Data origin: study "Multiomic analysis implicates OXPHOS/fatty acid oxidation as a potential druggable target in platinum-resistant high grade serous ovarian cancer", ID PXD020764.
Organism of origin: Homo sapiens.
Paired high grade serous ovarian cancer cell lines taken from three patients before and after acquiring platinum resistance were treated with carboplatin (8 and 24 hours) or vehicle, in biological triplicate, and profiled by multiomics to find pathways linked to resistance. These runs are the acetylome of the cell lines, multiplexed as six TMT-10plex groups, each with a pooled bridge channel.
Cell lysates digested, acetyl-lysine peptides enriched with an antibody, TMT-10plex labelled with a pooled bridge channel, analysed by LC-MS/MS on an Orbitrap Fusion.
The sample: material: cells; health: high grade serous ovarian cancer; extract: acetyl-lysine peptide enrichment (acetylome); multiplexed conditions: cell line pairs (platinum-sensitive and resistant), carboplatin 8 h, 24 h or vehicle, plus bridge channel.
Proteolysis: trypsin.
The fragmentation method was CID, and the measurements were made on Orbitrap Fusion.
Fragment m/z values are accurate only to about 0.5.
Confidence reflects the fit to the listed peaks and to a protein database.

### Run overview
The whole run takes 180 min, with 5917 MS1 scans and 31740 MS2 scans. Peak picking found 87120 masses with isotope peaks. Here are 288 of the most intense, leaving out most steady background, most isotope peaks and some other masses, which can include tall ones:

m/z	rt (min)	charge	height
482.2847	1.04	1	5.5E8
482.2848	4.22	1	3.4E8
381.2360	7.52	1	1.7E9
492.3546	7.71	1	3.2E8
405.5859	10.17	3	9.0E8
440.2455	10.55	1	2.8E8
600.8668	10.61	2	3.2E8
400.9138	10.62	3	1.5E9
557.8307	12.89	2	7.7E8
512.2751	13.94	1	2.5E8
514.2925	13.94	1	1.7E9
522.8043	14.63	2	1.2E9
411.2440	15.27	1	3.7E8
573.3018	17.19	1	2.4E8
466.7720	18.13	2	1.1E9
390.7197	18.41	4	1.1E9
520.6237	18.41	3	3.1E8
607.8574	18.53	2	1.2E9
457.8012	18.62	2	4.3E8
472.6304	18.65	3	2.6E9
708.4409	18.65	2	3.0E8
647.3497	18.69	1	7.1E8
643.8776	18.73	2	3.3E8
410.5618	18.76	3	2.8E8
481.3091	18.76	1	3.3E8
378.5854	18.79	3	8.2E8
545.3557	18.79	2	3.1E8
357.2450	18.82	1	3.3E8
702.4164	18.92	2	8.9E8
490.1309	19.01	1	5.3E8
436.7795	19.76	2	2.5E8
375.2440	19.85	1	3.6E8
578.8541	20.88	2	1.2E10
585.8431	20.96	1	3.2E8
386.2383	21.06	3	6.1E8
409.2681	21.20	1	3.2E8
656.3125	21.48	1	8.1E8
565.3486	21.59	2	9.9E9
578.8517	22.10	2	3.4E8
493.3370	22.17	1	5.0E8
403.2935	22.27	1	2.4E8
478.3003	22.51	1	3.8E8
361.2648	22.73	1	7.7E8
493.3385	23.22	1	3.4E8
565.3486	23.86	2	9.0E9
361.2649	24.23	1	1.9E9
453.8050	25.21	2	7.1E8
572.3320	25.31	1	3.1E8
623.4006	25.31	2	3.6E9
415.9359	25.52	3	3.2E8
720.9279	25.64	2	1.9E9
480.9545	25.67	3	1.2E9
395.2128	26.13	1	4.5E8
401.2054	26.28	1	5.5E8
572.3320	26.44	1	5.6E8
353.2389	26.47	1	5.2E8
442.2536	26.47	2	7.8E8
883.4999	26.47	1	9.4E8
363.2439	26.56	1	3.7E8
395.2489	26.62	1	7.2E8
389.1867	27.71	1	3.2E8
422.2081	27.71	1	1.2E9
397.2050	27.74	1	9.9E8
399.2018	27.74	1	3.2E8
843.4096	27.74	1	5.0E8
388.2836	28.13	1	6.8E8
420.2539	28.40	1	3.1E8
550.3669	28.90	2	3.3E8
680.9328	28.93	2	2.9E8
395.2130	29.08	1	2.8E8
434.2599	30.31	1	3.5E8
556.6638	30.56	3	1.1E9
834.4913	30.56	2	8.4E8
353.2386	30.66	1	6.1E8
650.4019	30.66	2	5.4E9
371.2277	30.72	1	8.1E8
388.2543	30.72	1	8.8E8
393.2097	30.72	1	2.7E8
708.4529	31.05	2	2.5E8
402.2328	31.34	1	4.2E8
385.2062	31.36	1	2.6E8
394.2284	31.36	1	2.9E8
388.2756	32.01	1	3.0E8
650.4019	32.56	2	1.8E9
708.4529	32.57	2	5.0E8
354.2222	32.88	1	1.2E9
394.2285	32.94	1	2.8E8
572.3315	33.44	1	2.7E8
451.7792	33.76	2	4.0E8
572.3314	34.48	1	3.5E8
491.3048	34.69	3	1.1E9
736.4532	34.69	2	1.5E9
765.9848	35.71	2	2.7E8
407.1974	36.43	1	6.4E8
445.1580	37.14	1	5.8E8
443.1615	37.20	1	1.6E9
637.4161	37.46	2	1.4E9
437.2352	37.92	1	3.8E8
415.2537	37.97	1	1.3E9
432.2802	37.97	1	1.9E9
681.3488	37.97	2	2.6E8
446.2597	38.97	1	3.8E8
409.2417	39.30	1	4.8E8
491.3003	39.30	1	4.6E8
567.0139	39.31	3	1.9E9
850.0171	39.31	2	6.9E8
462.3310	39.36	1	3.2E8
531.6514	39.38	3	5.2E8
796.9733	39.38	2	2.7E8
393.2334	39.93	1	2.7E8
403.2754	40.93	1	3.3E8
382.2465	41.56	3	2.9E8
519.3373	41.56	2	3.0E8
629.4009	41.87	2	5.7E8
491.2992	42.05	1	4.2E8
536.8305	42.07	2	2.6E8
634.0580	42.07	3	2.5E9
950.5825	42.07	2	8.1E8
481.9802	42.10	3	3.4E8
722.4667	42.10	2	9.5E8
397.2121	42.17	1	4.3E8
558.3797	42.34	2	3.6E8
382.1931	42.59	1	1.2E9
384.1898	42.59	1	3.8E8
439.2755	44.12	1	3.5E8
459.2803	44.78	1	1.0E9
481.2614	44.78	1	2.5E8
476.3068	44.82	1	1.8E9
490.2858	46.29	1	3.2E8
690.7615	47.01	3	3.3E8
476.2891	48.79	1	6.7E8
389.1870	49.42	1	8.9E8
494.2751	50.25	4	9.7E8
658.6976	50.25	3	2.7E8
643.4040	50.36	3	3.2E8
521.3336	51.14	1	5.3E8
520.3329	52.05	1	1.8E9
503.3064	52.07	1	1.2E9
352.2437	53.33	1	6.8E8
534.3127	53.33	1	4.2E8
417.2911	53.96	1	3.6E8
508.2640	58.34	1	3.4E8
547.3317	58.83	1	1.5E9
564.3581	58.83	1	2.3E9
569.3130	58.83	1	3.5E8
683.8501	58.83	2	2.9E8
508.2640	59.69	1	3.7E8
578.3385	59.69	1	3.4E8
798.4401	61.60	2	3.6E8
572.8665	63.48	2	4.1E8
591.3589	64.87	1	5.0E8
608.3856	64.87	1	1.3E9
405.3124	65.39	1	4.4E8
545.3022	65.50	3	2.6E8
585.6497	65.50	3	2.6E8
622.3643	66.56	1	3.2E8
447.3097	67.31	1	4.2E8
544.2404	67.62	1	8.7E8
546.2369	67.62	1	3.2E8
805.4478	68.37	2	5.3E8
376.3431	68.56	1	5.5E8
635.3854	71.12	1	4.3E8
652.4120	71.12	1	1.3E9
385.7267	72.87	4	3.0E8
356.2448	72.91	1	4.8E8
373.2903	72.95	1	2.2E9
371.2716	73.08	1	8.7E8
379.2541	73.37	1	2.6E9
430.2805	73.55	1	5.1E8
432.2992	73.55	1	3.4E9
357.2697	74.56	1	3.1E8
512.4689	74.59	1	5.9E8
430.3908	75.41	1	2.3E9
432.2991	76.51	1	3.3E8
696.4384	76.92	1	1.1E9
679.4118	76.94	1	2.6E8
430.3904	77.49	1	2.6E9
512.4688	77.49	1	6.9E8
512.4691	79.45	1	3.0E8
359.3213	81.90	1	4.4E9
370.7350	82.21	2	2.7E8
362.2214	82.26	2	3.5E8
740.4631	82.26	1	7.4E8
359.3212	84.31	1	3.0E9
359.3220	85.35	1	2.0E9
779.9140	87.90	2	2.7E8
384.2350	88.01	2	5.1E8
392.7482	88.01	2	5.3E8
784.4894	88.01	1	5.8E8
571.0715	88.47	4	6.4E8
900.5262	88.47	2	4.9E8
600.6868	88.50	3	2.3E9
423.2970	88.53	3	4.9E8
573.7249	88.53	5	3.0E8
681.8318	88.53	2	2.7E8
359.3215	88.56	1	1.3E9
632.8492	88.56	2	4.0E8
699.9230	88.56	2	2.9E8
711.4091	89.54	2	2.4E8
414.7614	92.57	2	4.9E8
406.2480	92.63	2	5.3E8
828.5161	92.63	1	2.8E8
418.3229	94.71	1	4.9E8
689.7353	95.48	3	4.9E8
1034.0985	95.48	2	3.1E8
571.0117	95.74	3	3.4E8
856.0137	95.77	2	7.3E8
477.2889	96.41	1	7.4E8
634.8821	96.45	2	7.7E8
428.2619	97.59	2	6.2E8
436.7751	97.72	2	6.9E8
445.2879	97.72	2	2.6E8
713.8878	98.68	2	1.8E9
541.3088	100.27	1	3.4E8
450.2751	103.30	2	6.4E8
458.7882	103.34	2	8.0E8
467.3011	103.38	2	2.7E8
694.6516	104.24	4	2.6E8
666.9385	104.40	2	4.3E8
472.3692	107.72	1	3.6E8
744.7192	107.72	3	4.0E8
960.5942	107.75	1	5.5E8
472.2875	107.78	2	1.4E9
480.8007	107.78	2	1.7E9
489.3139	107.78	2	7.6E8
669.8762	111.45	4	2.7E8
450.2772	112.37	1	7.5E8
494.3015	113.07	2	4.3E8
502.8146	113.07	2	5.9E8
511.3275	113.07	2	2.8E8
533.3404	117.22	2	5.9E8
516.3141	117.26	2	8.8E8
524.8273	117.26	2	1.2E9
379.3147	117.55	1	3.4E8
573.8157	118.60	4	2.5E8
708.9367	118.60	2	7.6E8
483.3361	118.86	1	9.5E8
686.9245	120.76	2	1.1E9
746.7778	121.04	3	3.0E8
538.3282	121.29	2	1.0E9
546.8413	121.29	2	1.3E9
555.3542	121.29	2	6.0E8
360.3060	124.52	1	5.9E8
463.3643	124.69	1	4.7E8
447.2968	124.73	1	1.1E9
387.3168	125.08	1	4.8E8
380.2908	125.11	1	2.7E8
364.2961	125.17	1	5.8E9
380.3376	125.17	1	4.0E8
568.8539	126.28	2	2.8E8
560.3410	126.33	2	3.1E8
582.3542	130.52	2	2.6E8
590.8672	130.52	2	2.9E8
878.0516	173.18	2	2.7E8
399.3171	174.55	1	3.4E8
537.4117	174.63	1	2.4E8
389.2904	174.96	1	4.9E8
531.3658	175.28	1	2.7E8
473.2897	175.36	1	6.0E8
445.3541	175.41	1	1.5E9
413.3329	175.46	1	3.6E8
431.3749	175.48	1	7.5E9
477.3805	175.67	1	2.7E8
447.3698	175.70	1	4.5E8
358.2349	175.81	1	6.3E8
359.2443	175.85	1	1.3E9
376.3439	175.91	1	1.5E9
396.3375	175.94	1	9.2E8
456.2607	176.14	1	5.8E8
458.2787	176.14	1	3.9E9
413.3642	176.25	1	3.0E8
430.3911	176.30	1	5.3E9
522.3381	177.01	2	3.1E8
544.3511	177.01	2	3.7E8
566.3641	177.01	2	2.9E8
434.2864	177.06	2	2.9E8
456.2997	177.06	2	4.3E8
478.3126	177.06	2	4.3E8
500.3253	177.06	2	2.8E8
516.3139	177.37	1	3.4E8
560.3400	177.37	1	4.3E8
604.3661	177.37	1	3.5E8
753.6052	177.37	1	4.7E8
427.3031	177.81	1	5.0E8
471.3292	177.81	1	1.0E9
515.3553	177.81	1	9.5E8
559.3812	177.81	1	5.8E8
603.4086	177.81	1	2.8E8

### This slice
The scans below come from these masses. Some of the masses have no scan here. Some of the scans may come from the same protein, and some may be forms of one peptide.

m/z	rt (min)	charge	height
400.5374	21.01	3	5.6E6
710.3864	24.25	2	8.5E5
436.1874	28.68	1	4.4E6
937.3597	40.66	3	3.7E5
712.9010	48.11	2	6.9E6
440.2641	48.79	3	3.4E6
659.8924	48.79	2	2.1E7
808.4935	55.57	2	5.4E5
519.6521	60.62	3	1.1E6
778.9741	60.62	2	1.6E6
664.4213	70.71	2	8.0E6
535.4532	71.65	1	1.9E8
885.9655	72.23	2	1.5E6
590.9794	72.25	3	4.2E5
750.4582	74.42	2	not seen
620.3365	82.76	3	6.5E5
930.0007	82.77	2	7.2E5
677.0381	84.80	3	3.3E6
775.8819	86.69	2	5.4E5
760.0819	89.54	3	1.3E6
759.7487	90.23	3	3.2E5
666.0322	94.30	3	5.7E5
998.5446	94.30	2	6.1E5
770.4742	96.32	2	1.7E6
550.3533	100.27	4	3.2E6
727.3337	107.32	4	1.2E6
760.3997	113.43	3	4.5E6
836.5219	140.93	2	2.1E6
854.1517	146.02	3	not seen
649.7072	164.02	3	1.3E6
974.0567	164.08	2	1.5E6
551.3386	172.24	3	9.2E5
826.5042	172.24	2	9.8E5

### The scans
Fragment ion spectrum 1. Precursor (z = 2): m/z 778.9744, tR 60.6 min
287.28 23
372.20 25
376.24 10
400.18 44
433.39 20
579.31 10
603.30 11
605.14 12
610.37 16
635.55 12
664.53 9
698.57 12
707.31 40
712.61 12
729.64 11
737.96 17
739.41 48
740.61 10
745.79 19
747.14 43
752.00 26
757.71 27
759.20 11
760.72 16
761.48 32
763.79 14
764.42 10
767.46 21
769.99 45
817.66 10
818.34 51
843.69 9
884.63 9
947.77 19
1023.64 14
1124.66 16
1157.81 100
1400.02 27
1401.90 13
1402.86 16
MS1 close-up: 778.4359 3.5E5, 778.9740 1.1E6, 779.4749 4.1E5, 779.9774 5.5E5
Peak annotations: 376.24 -> y1, 433.39 -> y2, 603.30 -> y3, 761.48 -> y5, 818.34 -> y6, 947.77 -> y7, 1157.81 -> y9, 579.31 -> y9^2, 287.28 -> b1, 400.18 -> b2, 610.37 -> b4, 739.41 -> b5, 1124.66 -> b9, 372.20 -> a2, 769.99 -> parent-18^2
Top hit: (tmt)-GLPLEGSAK(ac)GK(tmt) [firm, 99%]

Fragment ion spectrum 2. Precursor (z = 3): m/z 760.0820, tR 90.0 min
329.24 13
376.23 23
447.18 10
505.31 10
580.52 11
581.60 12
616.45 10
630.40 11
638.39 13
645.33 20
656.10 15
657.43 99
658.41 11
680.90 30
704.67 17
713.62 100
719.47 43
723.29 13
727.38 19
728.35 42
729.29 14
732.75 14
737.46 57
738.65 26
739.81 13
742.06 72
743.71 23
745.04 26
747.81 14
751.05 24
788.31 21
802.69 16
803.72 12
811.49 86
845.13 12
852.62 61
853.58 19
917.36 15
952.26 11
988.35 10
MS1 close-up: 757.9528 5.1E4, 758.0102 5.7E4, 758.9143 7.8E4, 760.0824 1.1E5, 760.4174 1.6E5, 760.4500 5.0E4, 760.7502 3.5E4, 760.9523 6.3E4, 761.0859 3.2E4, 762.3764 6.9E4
Peak annotations: 447.18 -> y4, 788.31 -> y7, 917.36 -> y8, 988.35 -> y9, 713.62 -> y13^2, 811.49 -> y15^2, 852.62 -> b6, 645.33 -> b10^2, 680.90 -> b11^2, 638.39 -> b4-18, 853.58 -> b6 iso1
Top hit: (tmt)-LLAEPVPGIK(ac)AEPDESNAR with an M+1 precursor [fair, 80%]

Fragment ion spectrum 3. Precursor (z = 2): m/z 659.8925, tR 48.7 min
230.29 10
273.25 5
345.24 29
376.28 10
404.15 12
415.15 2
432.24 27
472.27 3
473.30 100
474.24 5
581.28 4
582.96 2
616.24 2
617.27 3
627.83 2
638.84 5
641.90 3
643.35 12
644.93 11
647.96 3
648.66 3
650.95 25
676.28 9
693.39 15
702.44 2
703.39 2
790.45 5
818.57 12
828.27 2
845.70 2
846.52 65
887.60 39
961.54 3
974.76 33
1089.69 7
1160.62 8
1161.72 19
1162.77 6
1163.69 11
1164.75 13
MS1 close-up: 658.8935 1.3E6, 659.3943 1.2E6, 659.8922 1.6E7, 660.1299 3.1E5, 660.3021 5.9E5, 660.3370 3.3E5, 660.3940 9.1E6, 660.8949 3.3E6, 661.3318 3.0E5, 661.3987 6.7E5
Peak annotations: 376.28 -> y1, 473.30 -> y2, 643.35 -> y3, 790.45 -> y4, 887.60 -> y5, 974.76 -> y6, 345.24 -> b1, 432.24 -> b2, 676.28 -> b4, 846.52 -> b5, 472.27 -> b6^2, 404.15 -> a2, 650.95 -> parent-18^2, 474.24 -> y2 iso1
Top hit: (tmt)-DSPFK(ac)PK(tmt) [firm, 99%]

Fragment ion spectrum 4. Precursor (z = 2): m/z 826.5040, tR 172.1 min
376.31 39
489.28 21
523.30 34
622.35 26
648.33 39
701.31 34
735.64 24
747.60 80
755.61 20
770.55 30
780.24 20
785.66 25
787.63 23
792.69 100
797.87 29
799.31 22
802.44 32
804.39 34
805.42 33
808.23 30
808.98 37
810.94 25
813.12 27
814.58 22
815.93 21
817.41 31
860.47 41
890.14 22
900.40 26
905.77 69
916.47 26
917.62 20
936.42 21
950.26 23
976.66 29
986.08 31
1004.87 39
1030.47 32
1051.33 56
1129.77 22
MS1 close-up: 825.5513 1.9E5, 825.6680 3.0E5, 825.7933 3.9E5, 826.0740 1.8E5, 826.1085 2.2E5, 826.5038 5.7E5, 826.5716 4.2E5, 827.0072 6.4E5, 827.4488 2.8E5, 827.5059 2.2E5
Peak annotations: 376.31 -> y1, 523.30 -> y2, 622.35 -> y3, 735.64 -> y4, 792.69 -> y5, 905.77 -> y6, 1004.87 -> y7, 648.33 -> b3, 747.60 -> b4, 860.47 -> b5, 1030.47 -> b7, 1129.77 -> b8, 817.41 -> parent-18^2
Top hit: (tmt)-TMWVIGLVFK(tmt) [firm, 99%]

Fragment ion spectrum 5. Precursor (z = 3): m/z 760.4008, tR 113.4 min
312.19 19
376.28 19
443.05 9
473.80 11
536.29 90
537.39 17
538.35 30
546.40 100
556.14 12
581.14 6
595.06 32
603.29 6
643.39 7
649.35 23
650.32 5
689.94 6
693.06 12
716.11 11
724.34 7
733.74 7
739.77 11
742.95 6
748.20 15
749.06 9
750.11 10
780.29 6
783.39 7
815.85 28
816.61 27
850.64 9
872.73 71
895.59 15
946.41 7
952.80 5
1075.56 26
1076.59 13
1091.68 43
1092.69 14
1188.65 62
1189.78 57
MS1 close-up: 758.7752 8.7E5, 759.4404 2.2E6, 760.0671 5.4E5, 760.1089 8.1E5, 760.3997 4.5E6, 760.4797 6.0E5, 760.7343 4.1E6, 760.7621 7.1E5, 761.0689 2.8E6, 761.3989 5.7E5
Peak annotations: 376.28 -> y1, 536.29 -> y2, 649.35 -> y3, 895.59 -> y5, 1091.68 -> y7, 546.40 -> y7^2, 603.29 -> y8^2, 783.39 -> b4, 946.41 -> b5, 473.80 -> b5^2, 1075.56 -> b6, 538.35 -> b6^2, 1188.65 -> b7, 595.06 -> b7^2, 643.39 -> b8^2, 693.06 -> b9^2, 815.85 -> b11^2, 872.73 -> b12^2, 952.80 -> b13^2, 537.39 -> y2 iso1, 650.32 -> y3 iso1, 1076.59 -> b6 iso1, 1092.69 -> y7 iso1, 1189.78 -> b7 iso1
Top hit: (tmt)-YK(ac)YGYEIPVDMLC(cam)K(tmt) [firm, 99%]

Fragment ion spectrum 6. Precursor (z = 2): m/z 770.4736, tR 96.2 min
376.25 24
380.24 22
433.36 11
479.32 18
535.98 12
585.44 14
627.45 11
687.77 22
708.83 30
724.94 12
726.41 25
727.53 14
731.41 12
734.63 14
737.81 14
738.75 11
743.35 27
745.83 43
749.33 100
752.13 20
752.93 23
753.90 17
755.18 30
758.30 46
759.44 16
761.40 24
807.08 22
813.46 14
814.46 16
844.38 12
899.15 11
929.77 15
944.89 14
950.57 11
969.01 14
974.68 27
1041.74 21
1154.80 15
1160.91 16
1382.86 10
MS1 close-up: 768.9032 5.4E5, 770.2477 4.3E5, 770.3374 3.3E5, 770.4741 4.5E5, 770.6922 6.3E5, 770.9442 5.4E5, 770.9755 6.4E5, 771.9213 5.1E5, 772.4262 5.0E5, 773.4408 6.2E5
Peak annotations: 814.46 -> y8, 1041.74 -> y10, 1154.80 -> y11, 627.45 -> y12^2, 726.41 -> b5, 813.46 -> b6, 761.40 -> parent-18^2
Top hit: (tmt)-GVLGK(ac)SPLSALAR [good, 90%]

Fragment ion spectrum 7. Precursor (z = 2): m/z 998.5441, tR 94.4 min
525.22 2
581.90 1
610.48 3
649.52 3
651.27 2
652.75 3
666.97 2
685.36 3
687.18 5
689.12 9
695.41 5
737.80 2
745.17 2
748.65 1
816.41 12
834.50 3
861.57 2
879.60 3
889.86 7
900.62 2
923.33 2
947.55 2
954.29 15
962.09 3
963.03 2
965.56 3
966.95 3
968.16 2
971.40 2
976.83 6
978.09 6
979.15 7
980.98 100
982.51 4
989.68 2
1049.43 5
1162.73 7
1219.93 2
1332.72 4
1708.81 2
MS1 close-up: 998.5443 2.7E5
Peak annotations: 834.50 -> y8, 947.55 -> y9, 685.36 -> b5, 879.60 -> b7, 1049.43 -> b8, 1162.73 -> b9, 1332.72 -> b11, 666.97 -> b11^2, 695.41 -> b12^2, 954.29 -> b16^2, 816.41 -> y8-18 or b14^2, 989.68 -> parent-18^2
Top hit: (tmt)-NVNAGGHK(ac)LGLGLEFQA [firm, 99%]

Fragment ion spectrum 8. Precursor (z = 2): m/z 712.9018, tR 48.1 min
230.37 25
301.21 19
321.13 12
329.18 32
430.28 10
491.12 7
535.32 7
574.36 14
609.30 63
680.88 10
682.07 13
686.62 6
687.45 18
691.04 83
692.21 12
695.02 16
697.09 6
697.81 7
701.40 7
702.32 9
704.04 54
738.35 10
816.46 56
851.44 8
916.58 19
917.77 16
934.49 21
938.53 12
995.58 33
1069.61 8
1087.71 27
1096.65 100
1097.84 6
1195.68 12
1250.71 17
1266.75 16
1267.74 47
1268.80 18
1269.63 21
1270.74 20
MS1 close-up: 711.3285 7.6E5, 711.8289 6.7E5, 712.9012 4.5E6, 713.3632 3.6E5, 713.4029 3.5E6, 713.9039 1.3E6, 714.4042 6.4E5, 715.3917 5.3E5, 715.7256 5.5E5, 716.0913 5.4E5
Peak annotations: 609.30 -> y4, 738.35 -> y5, 851.44 -> y6, 938.53 -> y7, 995.58 -> y8, 1096.65 -> y9, 329.18 -> b1, 430.28 -> b2, 574.36 -> b4, 687.45 -> b5, 816.46 -> b6, 1087.71 -> b8, 1250.71 -> b9, 321.13 -> y2-17, 1069.61 -> b8-18, 535.32 -> b8-18^2, 301.21 -> a1, 704.04 -> parent-18^2, 1097.84 -> y9 iso1
Top hit: (tmt)-VTGSLETK(ac)YR [firm, 99%]

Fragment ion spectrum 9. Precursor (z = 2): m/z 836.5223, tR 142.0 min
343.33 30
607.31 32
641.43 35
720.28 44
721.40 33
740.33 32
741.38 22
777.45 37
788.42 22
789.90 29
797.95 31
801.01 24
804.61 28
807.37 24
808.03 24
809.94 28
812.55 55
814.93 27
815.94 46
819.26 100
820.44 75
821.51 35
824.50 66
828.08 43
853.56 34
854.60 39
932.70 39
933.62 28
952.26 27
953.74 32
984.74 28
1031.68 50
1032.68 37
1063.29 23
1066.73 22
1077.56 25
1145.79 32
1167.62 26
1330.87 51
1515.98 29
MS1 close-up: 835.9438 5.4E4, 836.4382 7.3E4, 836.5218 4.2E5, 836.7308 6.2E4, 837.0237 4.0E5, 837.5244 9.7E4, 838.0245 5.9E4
Peak annotations: 641.43 -> y5, 740.33 -> y6, 853.56 -> y7, 343.33 -> b1, 607.31 -> b3, 720.28 -> b4, 932.70 -> b6, 1031.68 -> b7, 933.62 -> b6 iso1, 1032.68 -> b7 iso1
Top hit: (tmt)-LYTLVLVLQPQR [firm, 99%]

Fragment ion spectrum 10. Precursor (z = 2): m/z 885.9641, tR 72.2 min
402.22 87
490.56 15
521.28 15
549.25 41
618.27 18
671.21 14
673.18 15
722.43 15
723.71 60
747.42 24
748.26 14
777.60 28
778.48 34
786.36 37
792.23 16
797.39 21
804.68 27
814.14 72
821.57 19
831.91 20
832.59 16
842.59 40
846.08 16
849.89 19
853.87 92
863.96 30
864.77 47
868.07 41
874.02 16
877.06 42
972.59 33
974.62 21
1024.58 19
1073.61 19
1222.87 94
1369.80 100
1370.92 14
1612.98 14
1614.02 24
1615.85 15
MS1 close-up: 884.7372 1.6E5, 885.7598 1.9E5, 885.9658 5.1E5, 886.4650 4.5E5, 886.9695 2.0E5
Peak annotations: 797.39 -> y7, 1024.58 -> y9, 1222.87 -> y11, 1369.80 -> y12, 402.22 -> b2, 549.25 -> b3, 747.42 -> b5, 804.68 -> b6, 974.62 -> b7, 786.36 -> b6-18, 521.28 -> a3, 618.27 -> a4, 877.06 -> parent-18^2, 748.26 -> b5 iso1, 1370.92 -> y12 iso1
Top hit: (tmt)-GDFPTGK(ac)SSFSITR [good, 90%]

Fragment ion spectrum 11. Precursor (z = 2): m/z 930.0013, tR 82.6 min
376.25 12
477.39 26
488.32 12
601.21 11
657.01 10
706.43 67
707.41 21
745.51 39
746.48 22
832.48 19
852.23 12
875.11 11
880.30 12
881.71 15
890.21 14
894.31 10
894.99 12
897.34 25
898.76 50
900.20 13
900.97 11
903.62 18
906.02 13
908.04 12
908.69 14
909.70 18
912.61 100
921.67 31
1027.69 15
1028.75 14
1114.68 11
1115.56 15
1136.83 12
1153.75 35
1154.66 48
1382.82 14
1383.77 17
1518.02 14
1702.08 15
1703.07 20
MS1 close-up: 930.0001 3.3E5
Peak annotations: 376.25 -> y1, 745.51 -> y5, 832.48 -> y6, 1153.75 -> y9, 706.43 -> b4, 880.30 -> b6, 1027.69 -> b7, 1114.68 -> b8, 707.41 -> b4 iso1, 746.48 -> y5 iso1
Top hit: (tmt)-LTFDSSFSPNTGK(tmt) [good, 90%]

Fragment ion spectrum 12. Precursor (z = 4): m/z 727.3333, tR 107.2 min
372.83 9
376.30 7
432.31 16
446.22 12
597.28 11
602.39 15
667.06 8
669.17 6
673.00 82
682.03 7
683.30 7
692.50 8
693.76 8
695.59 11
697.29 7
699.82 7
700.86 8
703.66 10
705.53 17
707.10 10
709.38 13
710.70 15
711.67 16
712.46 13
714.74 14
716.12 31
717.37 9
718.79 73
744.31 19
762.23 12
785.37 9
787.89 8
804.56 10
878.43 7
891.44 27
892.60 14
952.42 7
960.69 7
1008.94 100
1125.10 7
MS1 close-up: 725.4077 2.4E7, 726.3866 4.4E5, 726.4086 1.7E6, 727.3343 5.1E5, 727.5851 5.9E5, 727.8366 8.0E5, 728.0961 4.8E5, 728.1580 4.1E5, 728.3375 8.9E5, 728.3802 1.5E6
Peak annotations: 716.12 -> y6, 785.37 -> y13^2, 878.43 -> y15^2, 1008.94 -> y17^2, 673.00 -> y17^3, 597.28 -> b3, 744.31 -> b4, 372.83 -> b4^2, 891.44 -> b5, 446.22 -> b5^2, 669.17 -> b9^2, 952.42 -> b14^2, 804.56 -> b18^3, 892.60 -> b5 iso1
Top hit: (tmt)-HDDFFPYADGPHQFWTGYFSSR [good, 90%]

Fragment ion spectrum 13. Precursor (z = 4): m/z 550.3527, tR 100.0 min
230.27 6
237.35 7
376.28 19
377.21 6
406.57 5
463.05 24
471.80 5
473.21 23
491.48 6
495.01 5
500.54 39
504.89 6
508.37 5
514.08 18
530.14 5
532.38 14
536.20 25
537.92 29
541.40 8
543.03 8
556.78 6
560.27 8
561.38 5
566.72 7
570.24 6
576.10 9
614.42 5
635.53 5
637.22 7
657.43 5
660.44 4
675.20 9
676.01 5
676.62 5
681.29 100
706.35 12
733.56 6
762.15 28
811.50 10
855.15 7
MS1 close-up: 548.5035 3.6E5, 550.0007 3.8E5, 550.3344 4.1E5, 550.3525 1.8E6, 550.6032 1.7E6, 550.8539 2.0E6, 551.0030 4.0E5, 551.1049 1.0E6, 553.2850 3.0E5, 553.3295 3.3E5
Peak annotations: 376.28 -> y1, 473.21 -> y2, 560.27 -> y3, 500.54 -> y8^2, 635.53 -> y10^2, 660.44 -> b4, 576.10 -> b14^3, 514.08 -> b12^3 or y12^3, 377.21 -> y1 iso1
Top hit: (tmt)-LAFVIRIRGINGVSPK(tmt) [firm, 99%]

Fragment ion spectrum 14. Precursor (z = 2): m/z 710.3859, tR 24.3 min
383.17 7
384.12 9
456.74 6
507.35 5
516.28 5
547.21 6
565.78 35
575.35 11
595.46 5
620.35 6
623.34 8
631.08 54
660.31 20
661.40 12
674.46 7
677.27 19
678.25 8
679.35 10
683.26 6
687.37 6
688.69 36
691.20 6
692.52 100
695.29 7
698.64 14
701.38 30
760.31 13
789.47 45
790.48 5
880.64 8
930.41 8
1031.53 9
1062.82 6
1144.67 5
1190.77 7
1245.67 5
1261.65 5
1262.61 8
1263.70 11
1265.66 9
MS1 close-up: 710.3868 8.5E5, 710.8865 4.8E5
Peak annotations: 660.31 -> y5, 789.47 -> y6, 516.28 -> b4, 631.08 -> b5, 760.31 -> b6, 930.41 -> b7, 1031.53 -> b8, 1144.67 -> b9, 1245.67 -> b10, 623.34 -> b10^2, 701.38 -> parent-18^2, 790.48 -> y6 iso1
Top hit: (tmt)-GAGTDEK(ac)TLTR [firm, 99%]

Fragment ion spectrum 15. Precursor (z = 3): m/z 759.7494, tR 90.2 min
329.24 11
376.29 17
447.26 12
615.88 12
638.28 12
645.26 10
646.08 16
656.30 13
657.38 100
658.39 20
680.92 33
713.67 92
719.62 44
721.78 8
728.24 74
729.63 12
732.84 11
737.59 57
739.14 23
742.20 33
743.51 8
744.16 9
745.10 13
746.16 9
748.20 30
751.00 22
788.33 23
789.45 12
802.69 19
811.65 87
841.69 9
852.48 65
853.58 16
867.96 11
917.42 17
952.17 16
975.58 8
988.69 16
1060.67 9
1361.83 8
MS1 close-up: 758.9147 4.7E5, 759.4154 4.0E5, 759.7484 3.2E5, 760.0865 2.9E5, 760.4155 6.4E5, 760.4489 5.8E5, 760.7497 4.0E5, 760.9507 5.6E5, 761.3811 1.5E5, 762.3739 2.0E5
Peak annotations: 447.26 -> y4, 788.33 -> y7, 917.42 -> y8, 713.67 -> y13^2, 811.65 -> y15^2, 852.48 -> b6, 645.26 -> b10^2, 680.92 -> b11^2, 988.69 -> b8-18, 789.45 -> y7 iso1, 853.58 -> b6 iso1
Top hit: (tmt)-LLAEPVPGIK(ac)AEPDESNAR [good, 90%]

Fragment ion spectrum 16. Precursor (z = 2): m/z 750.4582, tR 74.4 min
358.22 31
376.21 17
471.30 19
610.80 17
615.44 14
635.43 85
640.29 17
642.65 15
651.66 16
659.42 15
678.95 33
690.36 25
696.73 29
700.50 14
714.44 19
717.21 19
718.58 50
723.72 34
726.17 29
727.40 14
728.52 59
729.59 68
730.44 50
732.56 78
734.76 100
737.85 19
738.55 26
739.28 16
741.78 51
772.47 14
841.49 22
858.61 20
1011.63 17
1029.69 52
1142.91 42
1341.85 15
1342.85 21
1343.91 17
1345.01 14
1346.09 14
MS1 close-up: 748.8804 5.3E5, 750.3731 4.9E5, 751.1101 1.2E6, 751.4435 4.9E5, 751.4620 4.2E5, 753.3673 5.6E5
Peak annotations: 659.42 -> y5, 772.47 -> y6, 1029.69 -> y9, 1142.91 -> y10, 358.22 -> b1, 471.30 -> b2, 615.44 -> b4, 728.52 -> b5, 841.49 -> b6, 1011.63 -> b7, 700.50 -> a5, 741.78 -> parent-18^2
Top hit: (tmt)-QLGSILK(ac)TNVR [firm, 99%]

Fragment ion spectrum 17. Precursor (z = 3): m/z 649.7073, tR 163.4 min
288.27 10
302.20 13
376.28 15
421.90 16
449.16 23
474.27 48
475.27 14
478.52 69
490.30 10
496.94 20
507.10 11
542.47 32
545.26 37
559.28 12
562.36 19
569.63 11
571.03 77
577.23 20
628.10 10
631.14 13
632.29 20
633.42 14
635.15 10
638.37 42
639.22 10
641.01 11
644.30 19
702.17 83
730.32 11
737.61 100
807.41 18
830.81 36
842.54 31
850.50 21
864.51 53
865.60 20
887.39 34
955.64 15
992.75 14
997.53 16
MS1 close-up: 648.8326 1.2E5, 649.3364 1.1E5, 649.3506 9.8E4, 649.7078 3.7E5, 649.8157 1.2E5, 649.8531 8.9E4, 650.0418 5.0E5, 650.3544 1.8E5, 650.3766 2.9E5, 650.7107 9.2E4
Peak annotations: 288.27 -> y2, 474.27 -> y3, 545.26 -> y4, 644.30 -> y5, 807.41 -> y6, 864.51 -> y7, 496.94 -> y8^2, 490.30 -> b2, 577.23 -> b3, 842.54 -> b6, 955.64 -> b7, 478.52 -> b7^2, 542.47 -> b8^2, 571.03 -> b9^2, 702.17 -> b11^2, 737.61 -> b12^2, 830.81 -> b13^2, 887.39 -> b14^2, 559.28 -> b3-18, 475.27 -> y3 iso1, 865.60 -> y7 iso1
Top hit: (tmt)-FLSPPALQGYVAWLR [firm, 99%]

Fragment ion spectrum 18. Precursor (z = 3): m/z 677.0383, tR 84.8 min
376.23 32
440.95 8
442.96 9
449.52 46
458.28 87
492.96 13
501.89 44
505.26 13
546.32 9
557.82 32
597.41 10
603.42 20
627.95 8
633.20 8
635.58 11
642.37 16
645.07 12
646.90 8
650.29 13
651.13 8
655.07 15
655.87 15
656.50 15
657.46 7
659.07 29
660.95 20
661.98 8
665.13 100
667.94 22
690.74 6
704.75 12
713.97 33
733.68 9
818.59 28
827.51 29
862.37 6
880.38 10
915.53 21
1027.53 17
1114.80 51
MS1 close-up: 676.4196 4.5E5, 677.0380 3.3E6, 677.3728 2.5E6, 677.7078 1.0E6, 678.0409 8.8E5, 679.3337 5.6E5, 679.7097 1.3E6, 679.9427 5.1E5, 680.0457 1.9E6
Relative to scan 11, this peptide measures about 170.11 Da heavier. Recurring here: that scan's b6, b7, b8 and y1. Shifted by that mass: scan 11's y5 to 915.53 (y6 here).
Peak annotations: 376.23 -> y1, 546.32 -> y2, 603.42 -> y3, 818.59 -> y5, 915.53 -> y6, 458.28 -> y6^2, 501.89 -> y7^2, 880.38 -> b6, 440.95 -> b6^2, 1027.53 -> b7, 1114.80 -> b8, 557.82 -> b8^2, 713.97 -> b11^2, 827.51 -> b13^2, 492.96 -> y7-18^2, 862.37 -> b6-18, 505.26 -> b7-18^2, 597.41 -> b9-18^2
Top hit: (tmt)-LTFDSSFSPNTGK(ac)K(tmt) [firm, 99%]

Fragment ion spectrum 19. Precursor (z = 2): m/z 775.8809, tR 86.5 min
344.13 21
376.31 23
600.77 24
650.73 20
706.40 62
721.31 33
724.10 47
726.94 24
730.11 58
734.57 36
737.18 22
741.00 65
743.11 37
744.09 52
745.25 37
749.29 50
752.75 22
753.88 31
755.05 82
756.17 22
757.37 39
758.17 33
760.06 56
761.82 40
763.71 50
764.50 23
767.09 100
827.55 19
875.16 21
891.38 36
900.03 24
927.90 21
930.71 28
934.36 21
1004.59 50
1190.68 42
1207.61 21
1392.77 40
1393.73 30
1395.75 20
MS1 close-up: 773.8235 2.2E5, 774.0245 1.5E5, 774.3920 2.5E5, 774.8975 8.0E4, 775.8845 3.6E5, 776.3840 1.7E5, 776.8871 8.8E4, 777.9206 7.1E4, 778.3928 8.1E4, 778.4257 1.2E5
Peak annotations: 934.36 -> y7, 1207.61 -> y9, 891.38 -> b6, 1004.59 -> b7, 1190.68 -> b8, 344.13 -> b1 or y2-17, 767.09 -> parent-18^2
Top hit: (tmt)-NC(cam)LC(cam)GGLWWR [firm, 99%]

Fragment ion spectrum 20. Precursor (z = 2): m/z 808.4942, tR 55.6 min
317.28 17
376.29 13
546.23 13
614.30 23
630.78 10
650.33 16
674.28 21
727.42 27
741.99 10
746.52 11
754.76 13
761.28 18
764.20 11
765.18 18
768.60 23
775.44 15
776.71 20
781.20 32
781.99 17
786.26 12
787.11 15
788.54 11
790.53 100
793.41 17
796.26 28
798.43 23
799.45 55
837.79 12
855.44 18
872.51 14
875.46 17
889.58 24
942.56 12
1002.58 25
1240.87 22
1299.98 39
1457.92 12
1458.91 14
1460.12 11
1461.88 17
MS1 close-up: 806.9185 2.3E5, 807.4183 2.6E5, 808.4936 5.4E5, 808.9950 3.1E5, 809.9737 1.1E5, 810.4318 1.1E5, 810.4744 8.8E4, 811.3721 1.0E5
Peak annotations: 376.29 -> y1, 546.23 -> y2, 674.28 -> y4, 761.28 -> y5, 889.58 -> y6, 1002.58 -> y7, 1299.98 -> y10, 650.33 -> y10^2, 317.28 -> b1, 614.30 -> b4, 727.42 -> b5, 855.44 -> b6, 942.56 -> b7, 1240.87 -> b10, 872.51 -> y6-17, 799.45 -> parent-18^2
Top hit: (tmt)-SPSLLQSGAK(ac)K(tmt) [firm, 99%]

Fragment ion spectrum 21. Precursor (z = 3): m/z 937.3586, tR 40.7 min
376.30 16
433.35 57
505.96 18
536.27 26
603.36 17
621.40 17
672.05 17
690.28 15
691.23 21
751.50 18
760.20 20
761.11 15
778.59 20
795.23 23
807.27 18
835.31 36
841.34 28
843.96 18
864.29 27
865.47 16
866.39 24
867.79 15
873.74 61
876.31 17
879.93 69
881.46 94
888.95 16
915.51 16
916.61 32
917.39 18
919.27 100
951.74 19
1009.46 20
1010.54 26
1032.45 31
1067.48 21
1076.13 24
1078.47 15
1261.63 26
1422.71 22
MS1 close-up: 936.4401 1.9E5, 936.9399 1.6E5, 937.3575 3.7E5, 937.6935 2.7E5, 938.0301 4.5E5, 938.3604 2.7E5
Peak annotations: 376.30 -> y1, 536.27 -> y2, 866.39 -> y4, 1010.54 -> y6, 505.96 -> y6^2, 621.40 -> y8^2, 672.05 -> y9^2, 795.23 -> y11^2, 881.46 -> y13^2, 916.61 -> y14^2, 1032.45 -> y16^2, 1076.13 -> y17^2, 1261.63 -> y20^2, 841.34 -> y20^3, 879.93 -> y21^3, 843.96 -> y12-18^2
Top hit: (ac)-MDPNC(cam)SC(cam)AAGDSC(cam)TC(cam)AGSC(cam)K(ac)C(cam)K(tmt) [firm, 99%]

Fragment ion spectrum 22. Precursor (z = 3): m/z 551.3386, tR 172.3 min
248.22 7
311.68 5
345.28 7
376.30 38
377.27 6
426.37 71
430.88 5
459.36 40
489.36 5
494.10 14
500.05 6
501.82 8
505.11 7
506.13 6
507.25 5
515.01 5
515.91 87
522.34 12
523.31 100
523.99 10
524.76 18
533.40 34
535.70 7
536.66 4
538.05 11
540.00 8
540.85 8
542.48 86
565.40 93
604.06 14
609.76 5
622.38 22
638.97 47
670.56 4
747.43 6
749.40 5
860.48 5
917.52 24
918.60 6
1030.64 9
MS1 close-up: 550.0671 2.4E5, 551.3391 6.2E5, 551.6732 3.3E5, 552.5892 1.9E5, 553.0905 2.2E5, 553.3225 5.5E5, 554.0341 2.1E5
Same neutral mass as scan 4, in a different charge state and at about the same time. The peaks in common include that scan's b4, b5, b7, y1, y2 and y3.
Peak annotations: 376.30 -> y1, 523.31 -> y2, 622.38 -> y3, 311.68 -> y3^2, 747.43 -> b4, 860.48 -> b5, 430.88 -> b5^2, 917.52 -> b6, 459.36 -> b6^2, 1030.64 -> b7, 515.91 -> b7^2, 565.40 -> b8^2, 638.97 -> b9^2, 377.27 -> y1 iso1, 918.60 -> b6 iso1
Top hit: (tmt)-TMWVIGLVFK(tmt) [firm, 99%]

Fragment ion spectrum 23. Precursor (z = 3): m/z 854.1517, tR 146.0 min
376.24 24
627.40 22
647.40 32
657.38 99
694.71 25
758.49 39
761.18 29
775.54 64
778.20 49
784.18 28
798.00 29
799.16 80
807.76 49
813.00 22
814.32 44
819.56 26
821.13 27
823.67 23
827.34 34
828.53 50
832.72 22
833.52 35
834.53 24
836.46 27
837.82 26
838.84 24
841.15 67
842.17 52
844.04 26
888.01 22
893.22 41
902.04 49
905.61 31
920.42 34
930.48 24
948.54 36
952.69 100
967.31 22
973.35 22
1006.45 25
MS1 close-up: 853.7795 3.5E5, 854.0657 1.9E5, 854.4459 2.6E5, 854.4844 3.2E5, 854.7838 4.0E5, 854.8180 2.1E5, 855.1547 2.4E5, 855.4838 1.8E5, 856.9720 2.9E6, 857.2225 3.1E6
Peak annotations: 376.24 -> y1, 657.38 -> y4, 758.49 -> y5, 905.61 -> y6, 1006.45 -> y7, 627.40 -> b4, 647.40 -> b10^2, 778.20 -> b12^2, 828.53 -> b13^2, 902.04 -> b14^2, 952.69 -> b15^2, 761.18 -> y12-18^2, 819.56 -> b13-18^2
Top hit: (tmt)-SGRPTFFTAVFNTFTPAIK(tmt) [good, 90%]

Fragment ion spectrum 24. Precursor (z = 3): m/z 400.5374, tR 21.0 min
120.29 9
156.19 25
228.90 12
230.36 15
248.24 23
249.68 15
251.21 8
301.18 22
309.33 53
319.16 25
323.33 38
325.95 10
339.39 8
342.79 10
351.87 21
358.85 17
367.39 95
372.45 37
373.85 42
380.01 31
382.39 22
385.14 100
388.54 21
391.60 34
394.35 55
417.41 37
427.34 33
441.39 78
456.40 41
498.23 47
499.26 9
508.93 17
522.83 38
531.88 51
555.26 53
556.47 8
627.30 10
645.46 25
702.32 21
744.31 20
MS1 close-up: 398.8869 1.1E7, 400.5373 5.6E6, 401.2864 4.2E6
Peak annotations: 156.19 -> y1, 319.16 -> y2, 456.40 -> y3, 228.90 -> y3^2, 555.26 -> y4, 702.32 -> y5, 351.87 -> y5^2, 417.41 -> y6^2, 367.39 -> b1, 498.23 -> b2, 249.68 -> b2^2, 645.46 -> b3, 323.33 -> b3^2, 744.31 -> b4, 441.39 -> b5^2, 522.83 -> b6^2, 301.18 -> y2-18, 627.30 -> b3-18, 339.39 -> a1, 120.29 -> Imm-F, 499.26 -> b2 iso1
Top hit: (tmt)-HMFVHYH [firm, 99%]

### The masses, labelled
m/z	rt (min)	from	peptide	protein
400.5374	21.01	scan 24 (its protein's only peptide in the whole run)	(tmt)-HMFVHYH	MAP3K2 (rests on one peptide)
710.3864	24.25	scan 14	(tmt)-GAGTDEK(ac)TLTR	ANXA6
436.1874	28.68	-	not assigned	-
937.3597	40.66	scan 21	(ac)-MDPNC(cam)SC(cam)AAGDSC(cam)TC(cam)AGSC(cam)K(ac)C(cam)K(tmt)	MT2A
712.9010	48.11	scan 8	(tmt)-VTGSLETK(ac)YR	VDAC1
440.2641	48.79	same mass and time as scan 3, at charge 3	(tmt)-DSPFK(ac)PK(tmt)	RBBP5
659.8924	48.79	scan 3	(tmt)-DSPFK(ac)PK(tmt)	RBBP5
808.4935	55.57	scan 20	(tmt)-SPSLLQSGAK(ac)K(tmt)	MYBBP1A
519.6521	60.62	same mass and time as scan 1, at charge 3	(tmt)-GLPLEGSAK(ac)GK(tmt)	RBBP5
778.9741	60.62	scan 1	(tmt)-GLPLEGSAK(ac)GK(tmt)	RBBP5
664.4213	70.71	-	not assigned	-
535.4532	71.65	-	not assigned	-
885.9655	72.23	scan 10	(tmt)-GDFPTGK(ac)SSFSITR	THRAP3
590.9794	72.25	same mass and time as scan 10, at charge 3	(tmt)-GDFPTGK(ac)SSFSITR	THRAP3
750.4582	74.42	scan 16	(tmt)-QLGSILK(ac)TNVR	XPO1
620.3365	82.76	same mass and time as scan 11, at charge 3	(tmt)-LTFDSSFSPNTGK(tmt)	VDAC1
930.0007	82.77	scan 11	(tmt)-LTFDSSFSPNTGK(tmt)	VDAC1
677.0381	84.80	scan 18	(tmt)-LTFDSSFSPNTGK(ac)K(tmt)	VDAC1
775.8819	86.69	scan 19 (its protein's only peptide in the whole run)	(tmt)-NC(cam)LC(cam)GGLWWR	MED16 (or a close relative) (rests on one peptide)
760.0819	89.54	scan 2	(tmt)-LLAEPVPGIK(ac)AEPDESNAR with an M+1 precursor (uncertain)	UBE2N (or a close relative), if the peptide is right
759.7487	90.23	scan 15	(tmt)-LLAEPVPGIK(ac)AEPDESNAR	UBE2N (or a close relative)
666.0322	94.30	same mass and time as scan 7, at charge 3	(tmt)-NVNAGGHK(ac)LGLGLEFQA	VDAC1
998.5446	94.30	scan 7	(tmt)-NVNAGGHK(ac)LGLGLEFQA	VDAC1
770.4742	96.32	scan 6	(tmt)-GVLGK(ac)SPLSALAR	MYBBP1A
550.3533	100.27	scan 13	(tmt)-LAFVIRIRGINGVSPK(tmt)	RPL7
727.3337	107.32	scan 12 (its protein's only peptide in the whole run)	(tmt)-HDDFFPYADGPHQFWTGYFSSR	MAN2B1 (rests on one peptide)
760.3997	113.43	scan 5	(tmt)-YK(ac)YGYEIPVDMLC(cam)K(tmt)	PSMA6
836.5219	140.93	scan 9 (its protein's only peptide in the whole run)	(tmt)-LYTLVLVLQPQR	NUDT1 (rests on one peptide)
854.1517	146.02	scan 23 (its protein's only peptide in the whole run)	(tmt)-SGRPTFFTAVFNTFTPAIK(tmt)	ARHGEF10 (rests on one peptide)
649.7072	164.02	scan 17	(tmt)-FLSPPALQGYVAWLR	MYBBP1A
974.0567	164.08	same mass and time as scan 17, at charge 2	(tmt)-FLSPPALQGYVAWLR	MYBBP1A
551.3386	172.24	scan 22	(tmt)-TMWVIGLVFK(tmt)	PAPOLA
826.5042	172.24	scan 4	(tmt)-TMWVIGLVFK(tmt)	PAPOLA

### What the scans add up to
- Scans 1 and 3: 2 peptides of Retinoblastoma-binding protein 5 (RBBP5, Q15291). These scans cover residues 496-502 and 509-519 of its 538 residues.
- Scans 6, 17 and 20: 3 peptides of Myb-binding protein 1A (MYBBP1A, Q9BQG0). These scans cover residues 397-411, 1285-1297 and 1308-1318 of its 1328 residues.
- Scans 7, 8, 11 and 18: 4 peptides of Non-selective voltage-gated ion channel VDAC1 (VDAC1, P21796). These scans cover residues 54-63, 97-110 and 267-283 of its 283 residues.